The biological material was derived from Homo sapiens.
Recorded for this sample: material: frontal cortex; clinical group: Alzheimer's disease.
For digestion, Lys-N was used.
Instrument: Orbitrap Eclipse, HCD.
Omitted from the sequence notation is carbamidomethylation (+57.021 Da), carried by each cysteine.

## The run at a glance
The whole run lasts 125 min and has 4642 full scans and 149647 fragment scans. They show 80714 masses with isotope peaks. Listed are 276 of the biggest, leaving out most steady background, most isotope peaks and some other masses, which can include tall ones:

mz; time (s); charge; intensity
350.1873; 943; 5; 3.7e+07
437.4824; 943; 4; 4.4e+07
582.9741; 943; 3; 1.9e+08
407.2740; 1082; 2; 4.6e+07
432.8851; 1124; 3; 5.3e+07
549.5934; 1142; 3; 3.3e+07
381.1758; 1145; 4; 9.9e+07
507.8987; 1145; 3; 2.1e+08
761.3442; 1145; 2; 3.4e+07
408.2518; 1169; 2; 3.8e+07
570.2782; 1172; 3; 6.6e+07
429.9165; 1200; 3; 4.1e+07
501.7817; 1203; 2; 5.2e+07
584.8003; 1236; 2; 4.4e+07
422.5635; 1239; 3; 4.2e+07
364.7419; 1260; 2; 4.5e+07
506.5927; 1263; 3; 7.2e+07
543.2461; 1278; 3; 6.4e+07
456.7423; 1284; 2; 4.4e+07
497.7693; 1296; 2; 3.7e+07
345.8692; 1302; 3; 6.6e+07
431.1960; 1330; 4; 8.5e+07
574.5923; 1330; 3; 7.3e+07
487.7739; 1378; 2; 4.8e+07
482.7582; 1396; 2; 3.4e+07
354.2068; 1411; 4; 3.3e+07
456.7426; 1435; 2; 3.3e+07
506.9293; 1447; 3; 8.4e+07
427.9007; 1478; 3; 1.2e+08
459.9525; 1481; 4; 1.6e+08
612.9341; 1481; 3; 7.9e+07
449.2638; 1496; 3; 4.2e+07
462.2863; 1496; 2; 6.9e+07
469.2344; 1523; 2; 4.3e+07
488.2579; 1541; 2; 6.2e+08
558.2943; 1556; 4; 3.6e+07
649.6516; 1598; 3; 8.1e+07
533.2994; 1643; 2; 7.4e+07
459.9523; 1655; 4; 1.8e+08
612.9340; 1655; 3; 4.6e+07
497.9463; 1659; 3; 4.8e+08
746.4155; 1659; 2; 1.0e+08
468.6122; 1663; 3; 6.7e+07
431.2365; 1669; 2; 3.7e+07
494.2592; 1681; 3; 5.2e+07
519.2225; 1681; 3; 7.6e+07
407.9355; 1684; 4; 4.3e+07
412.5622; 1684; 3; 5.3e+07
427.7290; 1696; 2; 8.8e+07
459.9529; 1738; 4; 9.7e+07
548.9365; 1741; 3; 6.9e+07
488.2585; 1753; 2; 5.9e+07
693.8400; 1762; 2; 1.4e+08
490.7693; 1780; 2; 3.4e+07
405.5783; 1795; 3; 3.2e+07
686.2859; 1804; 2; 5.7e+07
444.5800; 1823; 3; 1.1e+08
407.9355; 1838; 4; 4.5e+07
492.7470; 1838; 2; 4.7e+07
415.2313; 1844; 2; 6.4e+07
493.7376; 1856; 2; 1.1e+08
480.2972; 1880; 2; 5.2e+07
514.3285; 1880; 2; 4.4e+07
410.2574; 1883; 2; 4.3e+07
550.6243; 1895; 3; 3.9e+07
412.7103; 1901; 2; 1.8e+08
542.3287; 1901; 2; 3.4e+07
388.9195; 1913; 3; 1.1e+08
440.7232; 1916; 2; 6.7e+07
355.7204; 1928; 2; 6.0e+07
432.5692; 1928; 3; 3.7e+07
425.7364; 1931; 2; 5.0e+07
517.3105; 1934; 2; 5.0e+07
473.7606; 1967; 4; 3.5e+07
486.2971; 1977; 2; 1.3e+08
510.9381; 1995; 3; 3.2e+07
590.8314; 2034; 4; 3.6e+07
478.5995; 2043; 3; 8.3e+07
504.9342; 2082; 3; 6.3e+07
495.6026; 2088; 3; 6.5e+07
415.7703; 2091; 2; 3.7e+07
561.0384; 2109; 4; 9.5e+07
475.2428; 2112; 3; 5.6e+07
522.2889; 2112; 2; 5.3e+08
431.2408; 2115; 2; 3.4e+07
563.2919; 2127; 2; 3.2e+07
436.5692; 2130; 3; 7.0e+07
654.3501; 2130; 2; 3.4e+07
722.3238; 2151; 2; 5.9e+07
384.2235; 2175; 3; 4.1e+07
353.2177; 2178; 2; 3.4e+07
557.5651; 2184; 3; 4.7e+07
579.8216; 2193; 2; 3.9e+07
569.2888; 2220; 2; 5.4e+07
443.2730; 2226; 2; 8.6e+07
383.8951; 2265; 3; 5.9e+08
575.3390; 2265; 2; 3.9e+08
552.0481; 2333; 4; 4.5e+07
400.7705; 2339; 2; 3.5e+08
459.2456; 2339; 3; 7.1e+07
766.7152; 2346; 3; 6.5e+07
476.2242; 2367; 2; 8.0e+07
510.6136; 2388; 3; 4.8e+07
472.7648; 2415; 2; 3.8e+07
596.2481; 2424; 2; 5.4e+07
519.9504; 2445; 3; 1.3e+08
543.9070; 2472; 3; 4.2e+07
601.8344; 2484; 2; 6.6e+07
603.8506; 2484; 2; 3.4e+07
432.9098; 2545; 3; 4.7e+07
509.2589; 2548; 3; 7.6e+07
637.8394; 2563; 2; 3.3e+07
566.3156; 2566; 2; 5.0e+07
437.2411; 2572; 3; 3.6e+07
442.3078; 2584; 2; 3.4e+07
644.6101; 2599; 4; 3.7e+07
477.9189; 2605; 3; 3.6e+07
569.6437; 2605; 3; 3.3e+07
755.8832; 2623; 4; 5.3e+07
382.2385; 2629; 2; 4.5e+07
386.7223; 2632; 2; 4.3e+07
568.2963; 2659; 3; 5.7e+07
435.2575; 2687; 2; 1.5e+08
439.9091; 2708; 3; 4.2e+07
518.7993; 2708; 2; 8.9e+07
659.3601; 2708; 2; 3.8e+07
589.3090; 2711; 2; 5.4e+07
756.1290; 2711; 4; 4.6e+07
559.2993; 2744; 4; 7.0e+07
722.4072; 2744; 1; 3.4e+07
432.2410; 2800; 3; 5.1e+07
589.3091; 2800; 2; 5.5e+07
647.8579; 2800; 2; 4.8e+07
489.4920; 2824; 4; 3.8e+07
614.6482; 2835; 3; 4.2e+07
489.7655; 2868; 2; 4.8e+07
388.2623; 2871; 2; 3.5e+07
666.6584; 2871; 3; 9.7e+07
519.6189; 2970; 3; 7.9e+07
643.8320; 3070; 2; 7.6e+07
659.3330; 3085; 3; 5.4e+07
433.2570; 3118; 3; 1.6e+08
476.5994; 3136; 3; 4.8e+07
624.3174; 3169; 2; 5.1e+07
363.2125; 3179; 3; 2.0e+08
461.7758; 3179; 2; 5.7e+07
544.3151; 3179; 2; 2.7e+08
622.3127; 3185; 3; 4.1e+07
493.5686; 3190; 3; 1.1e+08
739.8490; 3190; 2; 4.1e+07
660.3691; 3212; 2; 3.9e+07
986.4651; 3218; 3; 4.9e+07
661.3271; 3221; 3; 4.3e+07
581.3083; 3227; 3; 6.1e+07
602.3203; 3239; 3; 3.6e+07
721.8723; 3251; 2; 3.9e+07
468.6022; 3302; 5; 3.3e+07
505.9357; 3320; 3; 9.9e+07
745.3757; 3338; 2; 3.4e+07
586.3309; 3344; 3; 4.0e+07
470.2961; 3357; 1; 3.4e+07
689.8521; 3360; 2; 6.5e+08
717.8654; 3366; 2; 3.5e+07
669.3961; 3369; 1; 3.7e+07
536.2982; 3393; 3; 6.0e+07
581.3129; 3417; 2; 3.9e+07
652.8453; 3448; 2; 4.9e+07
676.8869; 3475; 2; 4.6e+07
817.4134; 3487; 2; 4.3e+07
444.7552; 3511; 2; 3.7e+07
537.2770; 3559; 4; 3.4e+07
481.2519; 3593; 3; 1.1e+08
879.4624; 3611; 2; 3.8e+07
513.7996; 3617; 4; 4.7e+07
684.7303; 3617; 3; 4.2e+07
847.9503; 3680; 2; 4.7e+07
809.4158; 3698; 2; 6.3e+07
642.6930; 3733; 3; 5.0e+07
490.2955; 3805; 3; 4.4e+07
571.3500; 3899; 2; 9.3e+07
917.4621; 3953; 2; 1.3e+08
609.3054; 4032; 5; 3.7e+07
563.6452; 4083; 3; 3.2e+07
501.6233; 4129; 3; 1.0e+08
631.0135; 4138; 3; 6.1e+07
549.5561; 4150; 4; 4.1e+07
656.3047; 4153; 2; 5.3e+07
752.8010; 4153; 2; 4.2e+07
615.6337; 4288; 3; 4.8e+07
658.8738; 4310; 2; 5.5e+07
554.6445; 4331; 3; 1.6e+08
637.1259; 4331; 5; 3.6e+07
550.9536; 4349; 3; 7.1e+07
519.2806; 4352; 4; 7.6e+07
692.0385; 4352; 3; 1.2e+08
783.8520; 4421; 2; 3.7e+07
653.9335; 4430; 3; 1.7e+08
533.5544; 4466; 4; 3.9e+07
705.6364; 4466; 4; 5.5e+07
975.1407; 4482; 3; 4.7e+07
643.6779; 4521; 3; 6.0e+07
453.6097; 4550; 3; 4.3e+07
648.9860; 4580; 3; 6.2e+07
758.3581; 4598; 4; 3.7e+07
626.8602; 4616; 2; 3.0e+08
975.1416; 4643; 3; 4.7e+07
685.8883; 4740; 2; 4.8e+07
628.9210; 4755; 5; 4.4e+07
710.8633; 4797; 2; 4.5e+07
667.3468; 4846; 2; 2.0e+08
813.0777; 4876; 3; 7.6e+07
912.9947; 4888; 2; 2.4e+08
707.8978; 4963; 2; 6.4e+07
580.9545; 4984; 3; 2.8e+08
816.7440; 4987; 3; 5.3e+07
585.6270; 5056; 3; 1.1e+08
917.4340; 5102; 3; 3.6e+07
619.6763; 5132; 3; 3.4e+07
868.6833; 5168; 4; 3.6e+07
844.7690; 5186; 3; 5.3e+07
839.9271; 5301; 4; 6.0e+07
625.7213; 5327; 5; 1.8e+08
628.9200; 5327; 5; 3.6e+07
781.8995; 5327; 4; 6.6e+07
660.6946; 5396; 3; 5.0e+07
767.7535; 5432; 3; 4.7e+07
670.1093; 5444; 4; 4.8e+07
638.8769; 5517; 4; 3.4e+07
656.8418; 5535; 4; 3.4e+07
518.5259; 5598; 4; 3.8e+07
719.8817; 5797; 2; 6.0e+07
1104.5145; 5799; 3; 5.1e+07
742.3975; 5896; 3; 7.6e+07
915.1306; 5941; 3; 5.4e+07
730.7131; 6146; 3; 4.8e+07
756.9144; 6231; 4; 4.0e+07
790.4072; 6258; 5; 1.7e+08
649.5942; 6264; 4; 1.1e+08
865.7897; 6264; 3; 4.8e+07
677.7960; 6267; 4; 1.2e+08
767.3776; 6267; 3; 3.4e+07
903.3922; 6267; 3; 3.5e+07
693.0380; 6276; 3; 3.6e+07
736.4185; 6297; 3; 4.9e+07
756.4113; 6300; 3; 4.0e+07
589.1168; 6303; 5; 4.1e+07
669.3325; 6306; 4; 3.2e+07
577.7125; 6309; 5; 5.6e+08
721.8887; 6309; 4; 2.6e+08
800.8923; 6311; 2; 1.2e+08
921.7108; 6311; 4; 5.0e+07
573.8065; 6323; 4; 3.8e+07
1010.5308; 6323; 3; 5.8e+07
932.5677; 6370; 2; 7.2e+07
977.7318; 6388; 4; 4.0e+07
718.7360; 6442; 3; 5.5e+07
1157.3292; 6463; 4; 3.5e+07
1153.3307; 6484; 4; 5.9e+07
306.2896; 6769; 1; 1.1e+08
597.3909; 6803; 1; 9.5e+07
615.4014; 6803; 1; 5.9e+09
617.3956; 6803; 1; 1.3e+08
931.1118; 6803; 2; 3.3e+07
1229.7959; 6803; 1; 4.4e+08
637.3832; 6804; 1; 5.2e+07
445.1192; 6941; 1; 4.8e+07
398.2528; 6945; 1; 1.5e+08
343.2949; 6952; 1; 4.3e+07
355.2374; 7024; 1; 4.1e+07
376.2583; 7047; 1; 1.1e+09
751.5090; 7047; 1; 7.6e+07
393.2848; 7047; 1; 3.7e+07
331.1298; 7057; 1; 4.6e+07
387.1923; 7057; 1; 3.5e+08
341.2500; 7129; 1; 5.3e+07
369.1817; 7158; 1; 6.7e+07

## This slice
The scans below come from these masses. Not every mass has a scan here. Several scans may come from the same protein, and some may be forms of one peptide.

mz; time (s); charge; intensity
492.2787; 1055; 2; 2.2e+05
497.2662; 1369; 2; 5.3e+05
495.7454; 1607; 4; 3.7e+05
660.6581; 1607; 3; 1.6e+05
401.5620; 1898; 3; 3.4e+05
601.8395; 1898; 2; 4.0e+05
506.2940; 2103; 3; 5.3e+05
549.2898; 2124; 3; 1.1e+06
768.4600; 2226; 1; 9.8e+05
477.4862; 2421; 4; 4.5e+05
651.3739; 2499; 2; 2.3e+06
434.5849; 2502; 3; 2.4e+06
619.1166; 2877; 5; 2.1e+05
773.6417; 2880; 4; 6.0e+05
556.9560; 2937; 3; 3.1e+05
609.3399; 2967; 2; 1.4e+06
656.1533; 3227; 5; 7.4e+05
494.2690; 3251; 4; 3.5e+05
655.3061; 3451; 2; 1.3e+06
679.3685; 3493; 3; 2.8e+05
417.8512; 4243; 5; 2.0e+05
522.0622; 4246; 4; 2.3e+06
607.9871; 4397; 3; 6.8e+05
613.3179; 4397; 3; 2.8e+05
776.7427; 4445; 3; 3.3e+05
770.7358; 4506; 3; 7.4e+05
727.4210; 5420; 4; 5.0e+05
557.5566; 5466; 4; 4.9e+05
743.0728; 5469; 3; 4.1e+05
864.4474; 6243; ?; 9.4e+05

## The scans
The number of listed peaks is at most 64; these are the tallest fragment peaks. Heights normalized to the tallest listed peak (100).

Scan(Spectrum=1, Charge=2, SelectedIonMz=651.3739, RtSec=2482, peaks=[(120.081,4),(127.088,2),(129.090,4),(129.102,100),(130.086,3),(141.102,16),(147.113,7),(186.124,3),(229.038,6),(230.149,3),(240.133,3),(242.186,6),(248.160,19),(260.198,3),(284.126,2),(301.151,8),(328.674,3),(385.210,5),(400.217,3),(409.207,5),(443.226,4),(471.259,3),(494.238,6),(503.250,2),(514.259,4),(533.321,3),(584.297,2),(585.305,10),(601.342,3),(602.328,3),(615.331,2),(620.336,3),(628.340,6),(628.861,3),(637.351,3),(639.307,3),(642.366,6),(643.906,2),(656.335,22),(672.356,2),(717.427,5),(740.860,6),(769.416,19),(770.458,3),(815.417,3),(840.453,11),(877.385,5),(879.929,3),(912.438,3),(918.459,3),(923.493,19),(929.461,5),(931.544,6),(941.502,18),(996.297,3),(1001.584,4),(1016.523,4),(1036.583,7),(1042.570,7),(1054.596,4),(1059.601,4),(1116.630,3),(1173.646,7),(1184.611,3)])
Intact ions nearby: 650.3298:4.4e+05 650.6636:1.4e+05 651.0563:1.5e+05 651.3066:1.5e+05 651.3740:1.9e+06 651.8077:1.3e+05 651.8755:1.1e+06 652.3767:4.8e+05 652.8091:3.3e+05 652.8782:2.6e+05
Potential peptides:
1. KNQTLTENLLK | 90%
Ion assignments: 129.102 (y1-18), 1173.646 (y10), 1042.570 (b9), 147.113 (y1), 242.186 (y2-18), 642.366 (parent-18^2+), 931.544 (y8), 929.461 (b8), 717.427 (y6), 1059.601 (y9), 260.198 (y2), 815.417 (b7), 130.086 (y1-17), 912.438 (b8-17)

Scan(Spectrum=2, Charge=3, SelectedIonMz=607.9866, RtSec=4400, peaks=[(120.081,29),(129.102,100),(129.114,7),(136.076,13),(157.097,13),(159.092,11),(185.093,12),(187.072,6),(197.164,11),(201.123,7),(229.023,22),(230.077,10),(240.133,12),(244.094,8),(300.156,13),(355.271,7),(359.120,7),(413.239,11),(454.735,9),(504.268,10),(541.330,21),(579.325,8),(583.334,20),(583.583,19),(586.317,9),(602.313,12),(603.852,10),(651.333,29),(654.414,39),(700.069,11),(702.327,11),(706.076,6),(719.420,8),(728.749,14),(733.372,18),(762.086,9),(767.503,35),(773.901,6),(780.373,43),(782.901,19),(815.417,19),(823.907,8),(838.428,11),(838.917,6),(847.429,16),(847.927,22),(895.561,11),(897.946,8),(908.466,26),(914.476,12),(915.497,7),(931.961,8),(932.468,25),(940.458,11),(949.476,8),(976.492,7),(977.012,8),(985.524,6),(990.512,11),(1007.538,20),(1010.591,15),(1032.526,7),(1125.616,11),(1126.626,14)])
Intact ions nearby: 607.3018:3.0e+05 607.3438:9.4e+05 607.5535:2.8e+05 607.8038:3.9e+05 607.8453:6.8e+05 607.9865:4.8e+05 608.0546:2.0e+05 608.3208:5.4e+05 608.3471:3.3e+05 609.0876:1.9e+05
Potential peptides:
1. KEVTDEIVKEFMTPR | 99%
Ion assignments: 780.373 (y6), 120.081 (immonium F), 651.333 (y5), 908.466 (y7), 847.927 (y14^2+ iso1), 1007.538 (y8), 782.901 (y13^2+), 815.417 (b7), 733.372 (y12^2+), 847.429 (y14^2+), 240.133 (b2-18), 602.313 (parent-17^3+), 914.476 (b8), 990.512 (y8-17), 838.428 (y14-18^2+), 702.327 (b6), 504.268 (y4), 454.735 (y7^2+), 586.317 (b10^2+), 129.114 (immonium R), 773.901 (y13-18^2+), 838.917 (y14-17^2+)

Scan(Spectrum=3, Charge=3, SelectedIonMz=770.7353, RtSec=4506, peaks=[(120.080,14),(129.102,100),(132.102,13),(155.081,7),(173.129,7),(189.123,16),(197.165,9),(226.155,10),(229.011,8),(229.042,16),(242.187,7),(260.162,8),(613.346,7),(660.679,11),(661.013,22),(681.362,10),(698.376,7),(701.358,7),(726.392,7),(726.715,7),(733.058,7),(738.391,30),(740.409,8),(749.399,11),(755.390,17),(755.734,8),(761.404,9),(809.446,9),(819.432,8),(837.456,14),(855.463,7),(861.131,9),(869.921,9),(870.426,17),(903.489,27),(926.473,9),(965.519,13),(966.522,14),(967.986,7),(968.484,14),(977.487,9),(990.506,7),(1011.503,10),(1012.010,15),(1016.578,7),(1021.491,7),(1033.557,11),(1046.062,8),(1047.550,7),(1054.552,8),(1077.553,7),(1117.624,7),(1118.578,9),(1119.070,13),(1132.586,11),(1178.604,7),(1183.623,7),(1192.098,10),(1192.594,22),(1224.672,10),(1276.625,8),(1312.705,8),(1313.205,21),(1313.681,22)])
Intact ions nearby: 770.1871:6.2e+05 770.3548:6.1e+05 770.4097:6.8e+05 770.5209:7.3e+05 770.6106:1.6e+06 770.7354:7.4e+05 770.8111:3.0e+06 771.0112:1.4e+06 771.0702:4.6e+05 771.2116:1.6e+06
Potential peptides:
1. KLQSQYASSEATISQLRSELA | 90%
Ion assignments: 903.489 (y8), 1054.552 (b19^2+), 819.432 (b7), 1276.625 (b12-18), 1016.578 (y9), 242.187 (b2), 1117.624 (y10)

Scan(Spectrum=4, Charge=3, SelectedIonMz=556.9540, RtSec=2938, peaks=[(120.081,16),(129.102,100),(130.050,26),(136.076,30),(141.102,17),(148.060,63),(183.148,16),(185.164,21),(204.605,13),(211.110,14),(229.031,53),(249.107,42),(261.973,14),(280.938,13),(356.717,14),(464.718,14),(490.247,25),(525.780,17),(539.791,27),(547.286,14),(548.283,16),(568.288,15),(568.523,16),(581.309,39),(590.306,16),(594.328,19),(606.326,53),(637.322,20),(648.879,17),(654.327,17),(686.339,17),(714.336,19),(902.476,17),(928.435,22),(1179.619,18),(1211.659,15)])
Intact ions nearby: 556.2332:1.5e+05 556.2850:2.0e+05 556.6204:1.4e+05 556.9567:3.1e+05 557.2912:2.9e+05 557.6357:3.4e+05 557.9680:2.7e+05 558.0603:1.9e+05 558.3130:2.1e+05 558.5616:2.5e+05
Potential peptides:
1. KNHTLQEQVTQLTE | 90%
Ion assignments: 148.060 (y1), 249.107 (y2), 581.309 (b10-18^2+), 539.791 (b9^2+), 130.050 (y1-18), 490.247 (y4), 594.328 (b5), 1179.619 (b10), 654.327 (b11^2+), 590.306 (b10^2+)

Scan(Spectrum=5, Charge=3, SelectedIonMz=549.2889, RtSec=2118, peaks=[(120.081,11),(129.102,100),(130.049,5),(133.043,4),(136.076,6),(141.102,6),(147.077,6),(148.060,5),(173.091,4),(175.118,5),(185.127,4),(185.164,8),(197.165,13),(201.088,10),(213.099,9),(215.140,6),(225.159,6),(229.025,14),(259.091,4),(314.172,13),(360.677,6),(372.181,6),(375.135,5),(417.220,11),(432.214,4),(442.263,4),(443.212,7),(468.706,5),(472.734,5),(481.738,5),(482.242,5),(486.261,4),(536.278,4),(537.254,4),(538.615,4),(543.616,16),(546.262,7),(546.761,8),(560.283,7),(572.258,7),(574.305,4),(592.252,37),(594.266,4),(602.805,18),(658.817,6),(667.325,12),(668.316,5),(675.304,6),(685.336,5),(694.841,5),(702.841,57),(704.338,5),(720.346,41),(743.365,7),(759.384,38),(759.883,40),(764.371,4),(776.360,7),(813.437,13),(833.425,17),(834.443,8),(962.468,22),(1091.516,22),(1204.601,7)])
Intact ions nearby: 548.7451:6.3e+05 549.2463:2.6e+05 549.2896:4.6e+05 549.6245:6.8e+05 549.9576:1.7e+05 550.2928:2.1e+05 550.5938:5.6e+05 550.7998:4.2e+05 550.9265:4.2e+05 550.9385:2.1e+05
Potential peptides:
1. KLAEIEEIKCRQE | 99%
Ion assignments: 702.841 (y11^2+), 720.346 (y5), 759.883 (y12^2+ iso1), 759.384 (y12^2+), 592.252 (y4), 962.468 (y7), 1091.516 (y8), 602.805 (y9^2+), 833.425 (y6), 543.616 (parent-17^3+), 314.172 (internal-LAE), 813.437 (b7), 667.325 (y10^2+), 417.220 (y6^2+), 201.088 (internal-AE), 546.761 (y8^2+ iso1), 443.212 (internal-AEIE), 1204.601 (y9), 546.262 (y8^2+), 360.677 (y5^2+), 225.159 (b2-17), 658.817 (y10-17^2+), 482.242 (y7^2+ iso1), 148.060 (y1), 481.738 (y7^2+), 130.049 (y1-18), 472.734 (y7-18^2+), 259.091 (y2-17), 442.263 (b4), 185.127 (internal-LA), 537.254 (y8-18^2+), 432.214 (y3), 133.043 (immonium C(cam)), 173.091 (internal-AE-28)

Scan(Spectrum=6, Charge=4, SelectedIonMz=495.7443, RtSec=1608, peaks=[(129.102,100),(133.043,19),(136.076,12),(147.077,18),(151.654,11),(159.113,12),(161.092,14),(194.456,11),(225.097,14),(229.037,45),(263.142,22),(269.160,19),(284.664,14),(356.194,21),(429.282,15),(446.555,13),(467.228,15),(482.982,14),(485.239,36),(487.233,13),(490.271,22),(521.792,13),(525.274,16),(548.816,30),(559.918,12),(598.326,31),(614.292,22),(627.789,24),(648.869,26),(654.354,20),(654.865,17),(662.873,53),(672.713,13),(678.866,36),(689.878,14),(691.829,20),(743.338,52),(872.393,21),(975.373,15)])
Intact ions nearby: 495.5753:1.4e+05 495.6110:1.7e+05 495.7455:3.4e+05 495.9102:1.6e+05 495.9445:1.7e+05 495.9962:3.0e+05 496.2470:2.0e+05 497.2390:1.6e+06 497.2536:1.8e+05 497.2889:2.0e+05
Potential peptides:
1. KLQDKQEHCSQLESHL | 90%
Ion assignments: 485.239 (y4), 598.326 (y5), 627.789 (b10^2+), 356.194 (y3), 691.829 (b11^2+), 269.160 (y2), 133.043 (immonium C(cam)), 467.228 (y4-18), 487.233 (y8^2+)

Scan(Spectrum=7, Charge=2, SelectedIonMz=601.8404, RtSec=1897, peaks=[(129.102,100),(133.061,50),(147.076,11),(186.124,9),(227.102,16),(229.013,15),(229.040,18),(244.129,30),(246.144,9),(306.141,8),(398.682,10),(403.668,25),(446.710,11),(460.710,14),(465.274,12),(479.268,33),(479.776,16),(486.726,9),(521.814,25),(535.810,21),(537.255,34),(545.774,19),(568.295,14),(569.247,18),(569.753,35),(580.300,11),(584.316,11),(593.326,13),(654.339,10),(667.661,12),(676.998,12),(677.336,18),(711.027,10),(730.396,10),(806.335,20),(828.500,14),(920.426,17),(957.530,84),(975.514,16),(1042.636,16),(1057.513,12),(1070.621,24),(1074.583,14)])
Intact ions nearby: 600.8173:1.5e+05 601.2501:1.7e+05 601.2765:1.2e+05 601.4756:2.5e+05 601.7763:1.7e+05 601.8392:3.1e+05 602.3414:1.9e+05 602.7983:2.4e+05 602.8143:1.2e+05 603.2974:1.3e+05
Potential peptides:
1. KVTRLTEELN | 90%
Ion assignments: 957.530 (b8), 133.061 (y1), 479.268 (b8^2+), 1070.621 (b9), 535.810 (b9^2+), 975.514 (y8), 1074.583 (y9), 828.500 (b7), 593.326 (parent-17^2+), 246.144 (y2)

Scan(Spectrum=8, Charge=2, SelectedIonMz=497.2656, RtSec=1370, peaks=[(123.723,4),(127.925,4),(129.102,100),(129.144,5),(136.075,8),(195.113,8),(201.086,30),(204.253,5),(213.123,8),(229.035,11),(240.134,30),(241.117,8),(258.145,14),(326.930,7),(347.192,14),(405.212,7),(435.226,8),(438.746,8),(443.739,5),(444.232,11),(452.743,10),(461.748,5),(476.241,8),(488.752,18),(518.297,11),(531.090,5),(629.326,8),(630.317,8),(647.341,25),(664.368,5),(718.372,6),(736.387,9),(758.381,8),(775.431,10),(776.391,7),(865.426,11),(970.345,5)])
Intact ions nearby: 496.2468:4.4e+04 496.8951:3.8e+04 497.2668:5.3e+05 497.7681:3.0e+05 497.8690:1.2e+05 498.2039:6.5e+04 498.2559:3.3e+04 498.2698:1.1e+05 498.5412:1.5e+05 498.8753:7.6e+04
Potential peptides:
1. KEFIEKEA | 99%
Ion assignments: 201.086 (y2-18), 240.134 (b2-18), 647.341 (b5), 488.752 (parent-17^2+), 347.192 (y3), 258.145 (b2), 865.426 (y7), 518.297 (b4), 444.232 (b7-17^2+), 775.431 (b6), 452.743 (b7^2+), 736.387 (y6), 630.317 (b5-17), 476.241 (y4), 241.117 (b2-17), 629.326 (b5-18), 405.212 (b3), 718.372 (y6-18), 443.739 (b7-18^2+)

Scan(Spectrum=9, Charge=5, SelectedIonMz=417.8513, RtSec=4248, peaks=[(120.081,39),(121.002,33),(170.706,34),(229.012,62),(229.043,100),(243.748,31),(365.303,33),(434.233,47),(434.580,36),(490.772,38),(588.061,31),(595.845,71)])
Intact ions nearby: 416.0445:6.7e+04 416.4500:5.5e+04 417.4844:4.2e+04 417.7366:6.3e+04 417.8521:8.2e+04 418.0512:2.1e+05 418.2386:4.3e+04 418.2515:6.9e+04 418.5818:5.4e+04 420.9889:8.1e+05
Potential peptides:
1. KALIEVLQPLIAEHQARR | 60%
2. none of these | 40%
Ion assignments: 595.845 (y10^2+), 434.233 (y7^2+), 490.772 (y8^2+)

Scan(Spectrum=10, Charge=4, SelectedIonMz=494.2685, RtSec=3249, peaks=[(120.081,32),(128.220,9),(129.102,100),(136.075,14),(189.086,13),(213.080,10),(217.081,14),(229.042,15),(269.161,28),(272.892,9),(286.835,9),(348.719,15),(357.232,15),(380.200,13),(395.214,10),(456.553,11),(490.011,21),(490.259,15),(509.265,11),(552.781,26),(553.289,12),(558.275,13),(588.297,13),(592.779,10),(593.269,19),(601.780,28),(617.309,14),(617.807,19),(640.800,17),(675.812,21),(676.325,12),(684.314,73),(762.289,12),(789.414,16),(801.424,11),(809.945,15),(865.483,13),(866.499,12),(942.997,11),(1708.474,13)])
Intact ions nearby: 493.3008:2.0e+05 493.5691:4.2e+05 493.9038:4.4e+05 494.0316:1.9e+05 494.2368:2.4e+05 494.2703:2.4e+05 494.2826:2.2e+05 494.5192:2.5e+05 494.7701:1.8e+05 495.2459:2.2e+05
Potential peptides:
1. KLKEELSEVETKYQHL | 90%
Ion assignments: 269.161 (y2), 490.011 (parent-17^4+), 617.807 (y10^2+ iso1), 789.414 (y6), 490.259 (parent-17^4+ iso1), 136.075 (immonium Y), 617.309 (y10^2+), 380.200 (y3-17), 509.265 (y8^2+), 395.214 (y6^2+)

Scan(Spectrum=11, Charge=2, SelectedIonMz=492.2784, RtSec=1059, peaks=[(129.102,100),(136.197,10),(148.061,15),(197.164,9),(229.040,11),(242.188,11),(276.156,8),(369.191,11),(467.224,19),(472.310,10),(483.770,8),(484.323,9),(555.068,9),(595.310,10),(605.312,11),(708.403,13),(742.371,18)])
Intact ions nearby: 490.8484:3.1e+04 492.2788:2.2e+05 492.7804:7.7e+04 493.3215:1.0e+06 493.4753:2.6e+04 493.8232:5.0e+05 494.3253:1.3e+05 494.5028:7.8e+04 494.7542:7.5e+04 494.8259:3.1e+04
Potential peptides:
1. KLHSEIKE | 99%
Ion assignments: 467.224 (internal-LHSE), 742.371 (y6), 148.061 (y1), 708.403 (b6), 242.188 (b2), 605.312 (y5), 595.310 (b5), 483.770 (parent-17^2+), 276.156 (y2)

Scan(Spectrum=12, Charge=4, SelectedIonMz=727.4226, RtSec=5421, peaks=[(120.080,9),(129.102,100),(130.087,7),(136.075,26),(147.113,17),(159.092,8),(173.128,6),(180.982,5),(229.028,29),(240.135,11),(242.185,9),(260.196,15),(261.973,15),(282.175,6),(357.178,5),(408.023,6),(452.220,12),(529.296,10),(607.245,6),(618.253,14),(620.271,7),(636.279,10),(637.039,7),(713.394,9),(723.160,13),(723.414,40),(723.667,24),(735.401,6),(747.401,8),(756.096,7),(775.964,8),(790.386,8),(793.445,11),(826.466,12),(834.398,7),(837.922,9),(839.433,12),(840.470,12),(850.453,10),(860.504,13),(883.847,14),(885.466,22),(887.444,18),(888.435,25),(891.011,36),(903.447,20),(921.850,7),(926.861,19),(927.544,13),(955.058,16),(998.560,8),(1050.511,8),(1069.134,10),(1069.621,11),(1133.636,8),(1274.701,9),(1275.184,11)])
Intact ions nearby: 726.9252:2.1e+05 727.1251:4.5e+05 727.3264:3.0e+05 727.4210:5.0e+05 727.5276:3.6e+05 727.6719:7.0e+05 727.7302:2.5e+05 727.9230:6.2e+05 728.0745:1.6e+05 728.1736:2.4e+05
Potential peptides:
1. KEATVIQDLKTELLQRPGIEDVAVLK | 99%
Ion assignments: 129.102 (y1-18), 723.414 (parent-17^4+ iso1), 891.011 (y16^2+), 723.667 (parent-17^4+ iso2), 885.466 (b8), 926.861 (y25^3+), 147.113 (y1), 955.058 (y17^2+), 260.196 (y2), 883.847 (y24^3+), 723.160 (parent-17^4+), 826.466 (b22^3+), 793.445 (b21^3+), 240.135 (b2-18), 1069.134 (y19^2+), 529.296 (b5), 242.185 (y2-18), 1274.701 (b23^2+), 775.964 (y14^2+), 998.560 (b9), 130.087 (y1-17), 637.039 (y17^3+), 735.401 (b13^2+), 357.178 (internal-IQD)

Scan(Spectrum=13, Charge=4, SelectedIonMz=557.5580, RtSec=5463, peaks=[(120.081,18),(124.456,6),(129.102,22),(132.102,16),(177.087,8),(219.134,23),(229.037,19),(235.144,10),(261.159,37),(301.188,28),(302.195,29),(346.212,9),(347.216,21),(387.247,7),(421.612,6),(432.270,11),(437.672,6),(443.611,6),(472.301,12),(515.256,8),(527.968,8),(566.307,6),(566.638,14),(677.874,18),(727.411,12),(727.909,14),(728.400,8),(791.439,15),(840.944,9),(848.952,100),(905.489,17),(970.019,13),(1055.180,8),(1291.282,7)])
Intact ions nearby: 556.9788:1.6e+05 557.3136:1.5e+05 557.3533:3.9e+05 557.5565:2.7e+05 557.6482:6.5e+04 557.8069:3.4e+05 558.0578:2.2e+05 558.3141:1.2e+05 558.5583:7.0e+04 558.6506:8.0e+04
Potential peptides:
1. KRDDVTLLRQEVQDLQASL | 90%
Ion assignments: 848.952 (b14^2+), 219.134 (y2), 677.874 (b11^2+), 905.489 (b15^2+), 132.102 (y1), 791.439 (b13^2+), 727.909 (b12^2+ iso1), 727.411 (b12^2+), 515.256 (b4), 566.307 (b14^3+)

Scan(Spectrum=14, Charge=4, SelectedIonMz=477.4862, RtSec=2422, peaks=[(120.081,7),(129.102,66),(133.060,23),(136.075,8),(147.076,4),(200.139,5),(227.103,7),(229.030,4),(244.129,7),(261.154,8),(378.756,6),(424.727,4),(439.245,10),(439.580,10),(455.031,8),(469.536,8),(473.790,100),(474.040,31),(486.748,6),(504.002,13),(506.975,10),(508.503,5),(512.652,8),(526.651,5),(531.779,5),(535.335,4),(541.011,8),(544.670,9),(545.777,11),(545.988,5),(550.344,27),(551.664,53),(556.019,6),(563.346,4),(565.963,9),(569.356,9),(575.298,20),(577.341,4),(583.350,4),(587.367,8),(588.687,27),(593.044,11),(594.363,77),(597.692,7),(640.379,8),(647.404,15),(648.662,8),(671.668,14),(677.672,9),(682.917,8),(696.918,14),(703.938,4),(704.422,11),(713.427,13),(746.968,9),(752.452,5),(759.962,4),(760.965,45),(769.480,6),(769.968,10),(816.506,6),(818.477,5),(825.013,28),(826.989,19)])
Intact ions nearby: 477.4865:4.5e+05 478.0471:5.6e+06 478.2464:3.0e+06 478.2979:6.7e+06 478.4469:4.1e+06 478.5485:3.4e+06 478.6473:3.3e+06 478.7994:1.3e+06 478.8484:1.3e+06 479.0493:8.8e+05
Potential peptides:
1. KKPVRVCDACFNDLQG | 60%
2. none of these | 40%
Ion assignments: 129.102 (b2^2+), 120.081 (immonium F)

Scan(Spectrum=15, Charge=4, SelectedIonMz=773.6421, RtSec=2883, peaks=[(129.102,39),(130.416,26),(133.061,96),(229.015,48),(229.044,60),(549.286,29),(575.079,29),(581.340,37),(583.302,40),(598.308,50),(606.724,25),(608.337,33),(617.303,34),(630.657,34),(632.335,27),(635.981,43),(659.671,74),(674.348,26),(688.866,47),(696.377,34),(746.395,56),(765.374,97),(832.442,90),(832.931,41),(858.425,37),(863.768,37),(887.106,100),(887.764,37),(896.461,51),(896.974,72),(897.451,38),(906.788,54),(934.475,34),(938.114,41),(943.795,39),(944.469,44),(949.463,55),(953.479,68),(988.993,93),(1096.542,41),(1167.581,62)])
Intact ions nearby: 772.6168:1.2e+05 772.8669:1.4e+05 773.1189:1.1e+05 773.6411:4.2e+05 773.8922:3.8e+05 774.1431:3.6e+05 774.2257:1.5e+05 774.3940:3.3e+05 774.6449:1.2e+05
Potential peptides:
1. KTAQRADLQNHLDTAQNALQDKQQELN | 90%
Ion assignments: 133.061 (y1), 988.993 (b18^2+), 832.442 (b15^2+), 659.671 (b18^3+), 953.479 (b17^2+), 746.395 (b13^2+), 949.463 (b25^3+), 896.461 (b16^2+), 688.866 (b12^2+), 944.469 (b17-18^2+), 635.981 (b17^3+), 863.768 (b23^3+), 858.425 (y15^2+), 549.286 (y9-18^2+), 632.335 (b11^2+)

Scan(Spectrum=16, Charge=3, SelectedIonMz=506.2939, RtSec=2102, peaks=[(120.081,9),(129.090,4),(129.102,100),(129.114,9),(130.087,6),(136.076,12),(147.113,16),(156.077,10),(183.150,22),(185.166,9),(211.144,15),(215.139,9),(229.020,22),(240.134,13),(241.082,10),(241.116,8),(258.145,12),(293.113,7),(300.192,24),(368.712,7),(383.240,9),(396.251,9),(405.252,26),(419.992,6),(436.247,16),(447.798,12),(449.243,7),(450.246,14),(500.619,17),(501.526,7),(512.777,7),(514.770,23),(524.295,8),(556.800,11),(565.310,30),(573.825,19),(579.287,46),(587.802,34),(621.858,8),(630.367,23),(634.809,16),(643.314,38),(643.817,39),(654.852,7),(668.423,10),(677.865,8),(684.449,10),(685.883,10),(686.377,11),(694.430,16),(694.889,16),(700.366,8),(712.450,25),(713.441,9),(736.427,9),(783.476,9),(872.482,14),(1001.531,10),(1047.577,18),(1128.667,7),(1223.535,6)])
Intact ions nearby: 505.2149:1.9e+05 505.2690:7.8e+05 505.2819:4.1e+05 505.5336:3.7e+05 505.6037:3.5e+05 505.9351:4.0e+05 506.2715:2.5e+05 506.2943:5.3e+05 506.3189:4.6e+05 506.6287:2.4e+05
Potential peptides:
1. KEIVSSTRLDLQK | 99%
Ion assignments: 129.102 (y1-18), 565.310 (b10^2+), 300.192 (internal-IVS), 630.367 (y11^2+), 573.825 (y10^2+), 1047.577 (y9), 500.619 (parent-17^3+), 147.113 (y1), 694.889 (y12^2+), 240.134 (b2-18), 258.145 (b2), 686.377 (y12-17^2+), 556.800 (b10-17^2+), 685.883 (b12^2+), 129.114 (immonium R), 621.858 (b11^2+), 241.116 (b2-17), 524.295 (y9^2+), 130.087 (y1-17)

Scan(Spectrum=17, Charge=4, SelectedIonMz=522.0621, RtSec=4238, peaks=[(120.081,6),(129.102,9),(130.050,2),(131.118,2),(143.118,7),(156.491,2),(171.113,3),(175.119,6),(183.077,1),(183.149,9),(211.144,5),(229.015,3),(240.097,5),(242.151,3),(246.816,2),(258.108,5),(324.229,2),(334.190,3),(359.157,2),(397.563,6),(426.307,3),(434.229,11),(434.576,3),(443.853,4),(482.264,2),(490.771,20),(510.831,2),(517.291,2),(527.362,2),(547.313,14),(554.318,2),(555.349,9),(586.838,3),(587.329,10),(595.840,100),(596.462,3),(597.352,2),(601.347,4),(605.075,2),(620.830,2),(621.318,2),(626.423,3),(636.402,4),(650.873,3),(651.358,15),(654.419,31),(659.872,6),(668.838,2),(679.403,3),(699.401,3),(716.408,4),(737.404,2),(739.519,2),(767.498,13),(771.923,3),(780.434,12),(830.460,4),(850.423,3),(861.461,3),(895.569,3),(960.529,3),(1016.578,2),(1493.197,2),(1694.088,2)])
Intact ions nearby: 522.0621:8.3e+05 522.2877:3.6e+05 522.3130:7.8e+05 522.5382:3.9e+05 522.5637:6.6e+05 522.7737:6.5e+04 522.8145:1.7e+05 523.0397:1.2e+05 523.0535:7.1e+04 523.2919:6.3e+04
Potential peptides:
1. KALIEVLQPLIAEHQARR | 99%
Ion assignments: 595.840 (y10^2+), 654.419 (b6), 490.771 (y8^2+), 651.358 (y11-17^2+), 547.313 (y9^2+), 767.498 (b7), 434.229 (y7^2+), 587.329 (y10-17^2+), 555.349 (b5), 183.149 (internal-PL-28), 659.872 (y11^2+), 397.563 (y10^3+), 175.119 (y1), 211.144 (internal-PL), 830.460 (y14^2+), 716.408 (y12^2+), 636.402 (b6-18), 850.423 (y7-17), 895.569 (b8), 334.190 (y5^2+), 426.307 (b4), 626.423 (a6), 242.151 (internal-LQ), 586.838 (y10-18^2+), 324.229 (internal-PLI), 482.264 (y8-17^2+)

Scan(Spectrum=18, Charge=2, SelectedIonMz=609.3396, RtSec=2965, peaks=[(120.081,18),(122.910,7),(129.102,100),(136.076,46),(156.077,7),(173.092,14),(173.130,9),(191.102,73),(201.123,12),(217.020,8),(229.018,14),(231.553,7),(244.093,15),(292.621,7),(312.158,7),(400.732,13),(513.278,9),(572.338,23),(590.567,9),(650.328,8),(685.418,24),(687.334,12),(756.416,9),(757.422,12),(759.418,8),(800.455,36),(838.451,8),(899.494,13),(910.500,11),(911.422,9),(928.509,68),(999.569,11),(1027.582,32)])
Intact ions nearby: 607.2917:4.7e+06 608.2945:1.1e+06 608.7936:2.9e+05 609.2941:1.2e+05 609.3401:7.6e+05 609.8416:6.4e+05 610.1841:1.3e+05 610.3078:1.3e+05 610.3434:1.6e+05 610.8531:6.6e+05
Potential peptides:
1. KITTQLDQVTA | 99%
Ion assignments: 191.102 (y2), 928.509 (b8), 800.455 (b7), 1027.582 (b9), 685.418 (b6), 572.338 (b5), 244.093 (internal-DQ), 173.092 (y2-18), 400.732 (b7^2+), 201.123 (internal-VT), 910.500 (b8-18), 173.130 (internal-VT-28)

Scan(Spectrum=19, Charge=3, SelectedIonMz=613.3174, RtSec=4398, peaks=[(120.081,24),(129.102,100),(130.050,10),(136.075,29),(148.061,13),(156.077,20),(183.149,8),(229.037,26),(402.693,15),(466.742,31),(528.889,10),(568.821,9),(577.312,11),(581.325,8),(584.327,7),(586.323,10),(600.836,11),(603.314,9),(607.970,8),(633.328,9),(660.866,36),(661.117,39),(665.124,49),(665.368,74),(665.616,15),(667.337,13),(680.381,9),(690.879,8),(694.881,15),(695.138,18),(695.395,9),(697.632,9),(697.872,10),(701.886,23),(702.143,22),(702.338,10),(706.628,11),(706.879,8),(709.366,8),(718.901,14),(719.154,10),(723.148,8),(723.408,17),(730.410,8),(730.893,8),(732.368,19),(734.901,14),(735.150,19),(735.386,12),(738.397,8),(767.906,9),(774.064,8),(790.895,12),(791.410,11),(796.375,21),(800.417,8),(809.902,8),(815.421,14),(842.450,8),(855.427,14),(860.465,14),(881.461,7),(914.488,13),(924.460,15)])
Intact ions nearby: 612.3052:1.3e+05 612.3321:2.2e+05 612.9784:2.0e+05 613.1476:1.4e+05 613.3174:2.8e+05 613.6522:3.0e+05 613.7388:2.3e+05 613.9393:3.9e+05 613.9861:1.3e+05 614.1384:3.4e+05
Compared with scan 2, this peptide measures about 15.99 Da heavier. The peaks in common include that scan's b6, b7, b8 and b10^2+. Moved by the same mass, divided by the ion's charge: scan 2's y5 to 667.337, y6 to 796.375, y7 to 924.460, y13^2+ to 790.895, y14^2+ to 855.427.
Potential peptides:
1. KEVTDEIVKEFM(ox)TPR | 99%
Ion assignments: 120.081 (immonium F), 796.375 (y6), 732.368 (y12-18^2+), 924.460 (y7), 815.421 (b7), 855.427 (y14^2+), 860.465 (y7-64), 667.337 (y5), 914.488 (b8), 790.895 (y13^2+), 577.312 (b10-18^2+), 586.323 (b10^2+), 702.338 (b6), 633.328 (y10^2+), 568.821 (y9^2+)

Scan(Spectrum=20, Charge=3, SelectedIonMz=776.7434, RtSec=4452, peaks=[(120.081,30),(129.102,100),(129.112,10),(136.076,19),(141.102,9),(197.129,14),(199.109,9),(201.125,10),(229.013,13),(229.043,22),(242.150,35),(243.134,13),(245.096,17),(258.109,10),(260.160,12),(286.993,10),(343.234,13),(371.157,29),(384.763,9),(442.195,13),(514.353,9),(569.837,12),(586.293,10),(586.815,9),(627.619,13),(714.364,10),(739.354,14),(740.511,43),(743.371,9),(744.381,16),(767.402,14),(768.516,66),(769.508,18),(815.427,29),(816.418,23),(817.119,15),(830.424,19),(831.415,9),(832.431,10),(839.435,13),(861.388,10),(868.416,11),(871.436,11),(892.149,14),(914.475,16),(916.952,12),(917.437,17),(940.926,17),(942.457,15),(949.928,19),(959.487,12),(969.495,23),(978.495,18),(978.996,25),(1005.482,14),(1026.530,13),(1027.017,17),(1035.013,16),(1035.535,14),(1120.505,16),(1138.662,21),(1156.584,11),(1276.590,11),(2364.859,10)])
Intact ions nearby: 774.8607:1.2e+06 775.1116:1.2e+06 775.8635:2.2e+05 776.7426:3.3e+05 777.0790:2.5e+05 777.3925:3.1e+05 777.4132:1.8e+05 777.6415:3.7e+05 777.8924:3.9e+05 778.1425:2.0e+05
Potential peptides:
1. KLDNTTAAVQELGRENQSLQI | 90%
Ion assignments: 242.150 (y2-18), 815.427 (b8), 978.996 (b18^2+ iso1), 969.495 (y8-18), 978.495 (b18^2+), 1035.013 (y19-18^2+), 744.381 (b7), 914.475 (b9), 243.134 (y2-17), 1026.530 (y9-18), 260.160 (y2), 586.293 (b11^2+), 129.112 (immonium R), 831.415 (y7)

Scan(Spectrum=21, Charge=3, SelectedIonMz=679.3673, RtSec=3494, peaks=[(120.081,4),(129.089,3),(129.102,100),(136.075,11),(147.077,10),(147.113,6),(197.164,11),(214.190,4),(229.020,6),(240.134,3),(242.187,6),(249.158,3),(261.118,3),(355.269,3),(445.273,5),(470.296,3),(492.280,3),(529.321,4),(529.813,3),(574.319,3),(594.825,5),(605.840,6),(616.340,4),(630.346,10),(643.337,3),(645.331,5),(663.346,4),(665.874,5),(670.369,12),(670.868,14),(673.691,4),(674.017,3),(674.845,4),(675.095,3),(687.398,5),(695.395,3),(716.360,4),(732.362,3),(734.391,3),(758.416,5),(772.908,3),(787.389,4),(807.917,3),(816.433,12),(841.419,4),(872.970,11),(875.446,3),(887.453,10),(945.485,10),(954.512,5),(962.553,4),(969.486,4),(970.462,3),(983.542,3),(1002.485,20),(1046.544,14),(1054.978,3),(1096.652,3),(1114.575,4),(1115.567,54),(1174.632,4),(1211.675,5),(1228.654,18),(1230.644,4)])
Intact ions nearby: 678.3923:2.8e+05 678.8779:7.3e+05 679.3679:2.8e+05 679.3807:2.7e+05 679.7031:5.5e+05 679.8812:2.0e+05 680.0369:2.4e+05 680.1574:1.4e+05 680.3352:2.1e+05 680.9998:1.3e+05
Potential peptides:
1. KYLSLEQKTEELEGQIK | 99%
Ion assignments: 129.102 (y1-18), 1046.544 (y9), 670.369 (y6-17), 816.433 (y7), 136.075 (immonium Y), 872.970 (y15^2+), 945.485 (y8), 147.113 (y1), 687.398 (y6), 954.512 (y16^2+), 445.273 (y4), 1174.632 (y10), 673.691 (parent-17^3+), 716.360 (y12^2+), 574.319 (y5), 643.337 (y11-17^2+), 807.917 (y14-17^2+), 772.908 (y13^2+), 492.280 (b4)
Likely also present: KIIDEIRDLNQ (2+, m/z 678.88): 147.077 (y1), 242.187 (b2), 261.118 (y2), 355.269 (b3), 470.296 (b4), 645.331 (y5), 758.416 (y6), 887.453 (y7), 983.542 (b8), 1002.485 (y8), 1115.567 (y9), 1228.654 (y10)

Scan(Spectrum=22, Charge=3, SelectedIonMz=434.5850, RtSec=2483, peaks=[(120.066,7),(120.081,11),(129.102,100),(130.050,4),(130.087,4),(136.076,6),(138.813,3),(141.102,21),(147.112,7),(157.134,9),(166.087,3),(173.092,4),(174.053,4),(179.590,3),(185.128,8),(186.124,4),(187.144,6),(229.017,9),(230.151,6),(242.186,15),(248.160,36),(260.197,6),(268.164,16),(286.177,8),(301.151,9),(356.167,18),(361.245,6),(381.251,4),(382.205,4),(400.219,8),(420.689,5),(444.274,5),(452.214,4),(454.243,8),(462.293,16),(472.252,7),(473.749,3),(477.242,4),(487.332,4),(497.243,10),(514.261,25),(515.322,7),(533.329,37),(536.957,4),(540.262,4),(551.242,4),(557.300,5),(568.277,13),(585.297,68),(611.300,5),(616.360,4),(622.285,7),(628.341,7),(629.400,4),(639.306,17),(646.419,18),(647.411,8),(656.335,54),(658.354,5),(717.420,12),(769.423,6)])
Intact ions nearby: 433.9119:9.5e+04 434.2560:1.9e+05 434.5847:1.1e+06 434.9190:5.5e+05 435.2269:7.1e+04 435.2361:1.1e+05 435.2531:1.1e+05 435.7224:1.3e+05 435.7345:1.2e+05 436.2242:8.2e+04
Same neutral mass as scan 1, at another charge and at about the same time. The peaks in common include scan 1's y1, y2 and y6.
Potential peptides:
1. KNQTLTENLLK | 90%
Ion assignments: 129.102 (y1-18), 242.186 (y2-18), 717.420 (y6), 454.243 (b4-18), 147.112 (y1), 472.252 (b4), 260.197 (y2), 187.144 (y3^2+), 487.332 (y4), 616.360 (y5), 130.087 (y1-17)

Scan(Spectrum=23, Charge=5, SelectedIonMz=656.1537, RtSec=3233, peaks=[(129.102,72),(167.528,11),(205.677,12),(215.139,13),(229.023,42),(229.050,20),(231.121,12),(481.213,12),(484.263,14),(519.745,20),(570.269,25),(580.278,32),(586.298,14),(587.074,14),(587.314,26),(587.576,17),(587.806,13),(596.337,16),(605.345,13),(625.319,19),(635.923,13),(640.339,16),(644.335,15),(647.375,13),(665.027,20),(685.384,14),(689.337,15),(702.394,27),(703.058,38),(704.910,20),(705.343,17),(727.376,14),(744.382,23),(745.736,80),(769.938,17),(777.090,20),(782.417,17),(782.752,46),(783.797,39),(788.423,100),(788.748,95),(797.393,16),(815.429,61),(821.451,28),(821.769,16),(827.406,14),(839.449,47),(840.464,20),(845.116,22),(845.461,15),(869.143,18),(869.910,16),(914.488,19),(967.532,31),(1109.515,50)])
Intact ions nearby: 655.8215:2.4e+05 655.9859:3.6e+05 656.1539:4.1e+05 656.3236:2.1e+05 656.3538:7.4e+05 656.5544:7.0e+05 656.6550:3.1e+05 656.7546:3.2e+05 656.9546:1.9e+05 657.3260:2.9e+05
Compared with scan 20, the neutral mass is about 948.52 Da heavier. Shared peaks include scan 20's b7, b8, b9 and b11^2+.
Potential peptides:
1. KLDNTTAAVQELGRENQSLQIKHTQALNR | 90%
Ion assignments: 788.423 (y20^3+), 745.736 (y19^3+), 815.429 (b8), 839.449 (y7), 967.532 (y8), 821.451 (y21^3+), 702.394 (y6), 744.382 (b7), 845.116 (y22^3+), 665.027 (y17^3+), 704.910 (y12^2+), 914.488 (b9), 596.337 (y10-17^2+), 727.376 (b7-17), 586.298 (b11^2+)

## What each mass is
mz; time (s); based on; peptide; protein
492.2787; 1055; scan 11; KLHSEIKE; EEA1
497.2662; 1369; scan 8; KEFIEKEA; EEA1
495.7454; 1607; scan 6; KLQDKQEHCSQLESHL; EEA1
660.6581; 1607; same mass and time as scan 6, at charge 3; KLQDKQEHCSQLESHL; EEA1
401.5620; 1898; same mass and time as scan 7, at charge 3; KVTRLTEELN; EEA1
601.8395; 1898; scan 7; KVTRLTEELN; EEA1
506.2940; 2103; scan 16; KEIVSSTRLDLQK; EEA1
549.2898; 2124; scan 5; KLAEIEEIKCRQE; EEA1
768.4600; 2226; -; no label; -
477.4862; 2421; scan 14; KKPVRVCDACFNDLQG (uncertain); EEA1, if the peptide is right
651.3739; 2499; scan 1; KNQTLTENLLK; EEA1
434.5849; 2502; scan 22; KNQTLTENLLK; EEA1
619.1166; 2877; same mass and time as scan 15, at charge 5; KTAQRADLQNHLDTAQNALQDKQQELN; EEA1
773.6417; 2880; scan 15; KTAQRADLQNHLDTAQNALQDKQQELN; EEA1
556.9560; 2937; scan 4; KNHTLQEQVTQLTE; EEA1
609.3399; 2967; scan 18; KITTQLDQVTA; EEA1
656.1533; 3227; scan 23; KLDNTTAAVQELGRENQSLQIKHTQALNR; EEA1
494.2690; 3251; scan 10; KLKEELSEVETKYQHL; EEA1
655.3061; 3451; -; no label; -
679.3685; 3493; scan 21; KYLSLEQKTEELEGQIK; EEA1
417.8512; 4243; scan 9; KALIEVLQPLIAEHQARR (uncertain); WARS1, if the peptide is right
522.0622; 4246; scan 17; KALIEVLQPLIAEHQARR; WARS1
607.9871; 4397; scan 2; KEVTDEIVKEFMTPR; WARS1
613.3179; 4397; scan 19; KEVTDEIVKEFM(ox)TPR; WARS1
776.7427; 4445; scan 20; KLDNTTAAVQELGRENQSLQI; EEA1
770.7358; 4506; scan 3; KLQSQYASSEATISQLRSELA; EEA1
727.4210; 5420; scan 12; KEATVIQDLKTELLQRPGIEDVAVLK; EEA1
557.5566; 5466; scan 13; KRDDVTLLRQEVQDLQASL; EEA1
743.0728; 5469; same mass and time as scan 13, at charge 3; KRDDVTLLRQEVQDLQASL; EEA1
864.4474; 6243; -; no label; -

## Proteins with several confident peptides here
- Scans 1, 3, 4, 5, 6, 7, 8, 10, 11, 12, 13, 15, 16, 18, 20, 21, 22 and 23: 17 peptides of Early endosome antigen 1 (EEA1, Q15075). These scans cover residues 81-99, 192-227, 257-277, 303-313, 376-391, 569-582, 658-711, 717-733, 778-790, 1125-1137, 1209-1224 and 1319-1347 of its 1411 residues. Scan 14 may belong here too.
- Scans 2, 17 and 19: 2 peptides of Tryptophan--tRNA ligase, cytoplasmic (WARS1, P23381). These scans cover residues 432-464 of its 471 residues. Scan 9 may belong here too.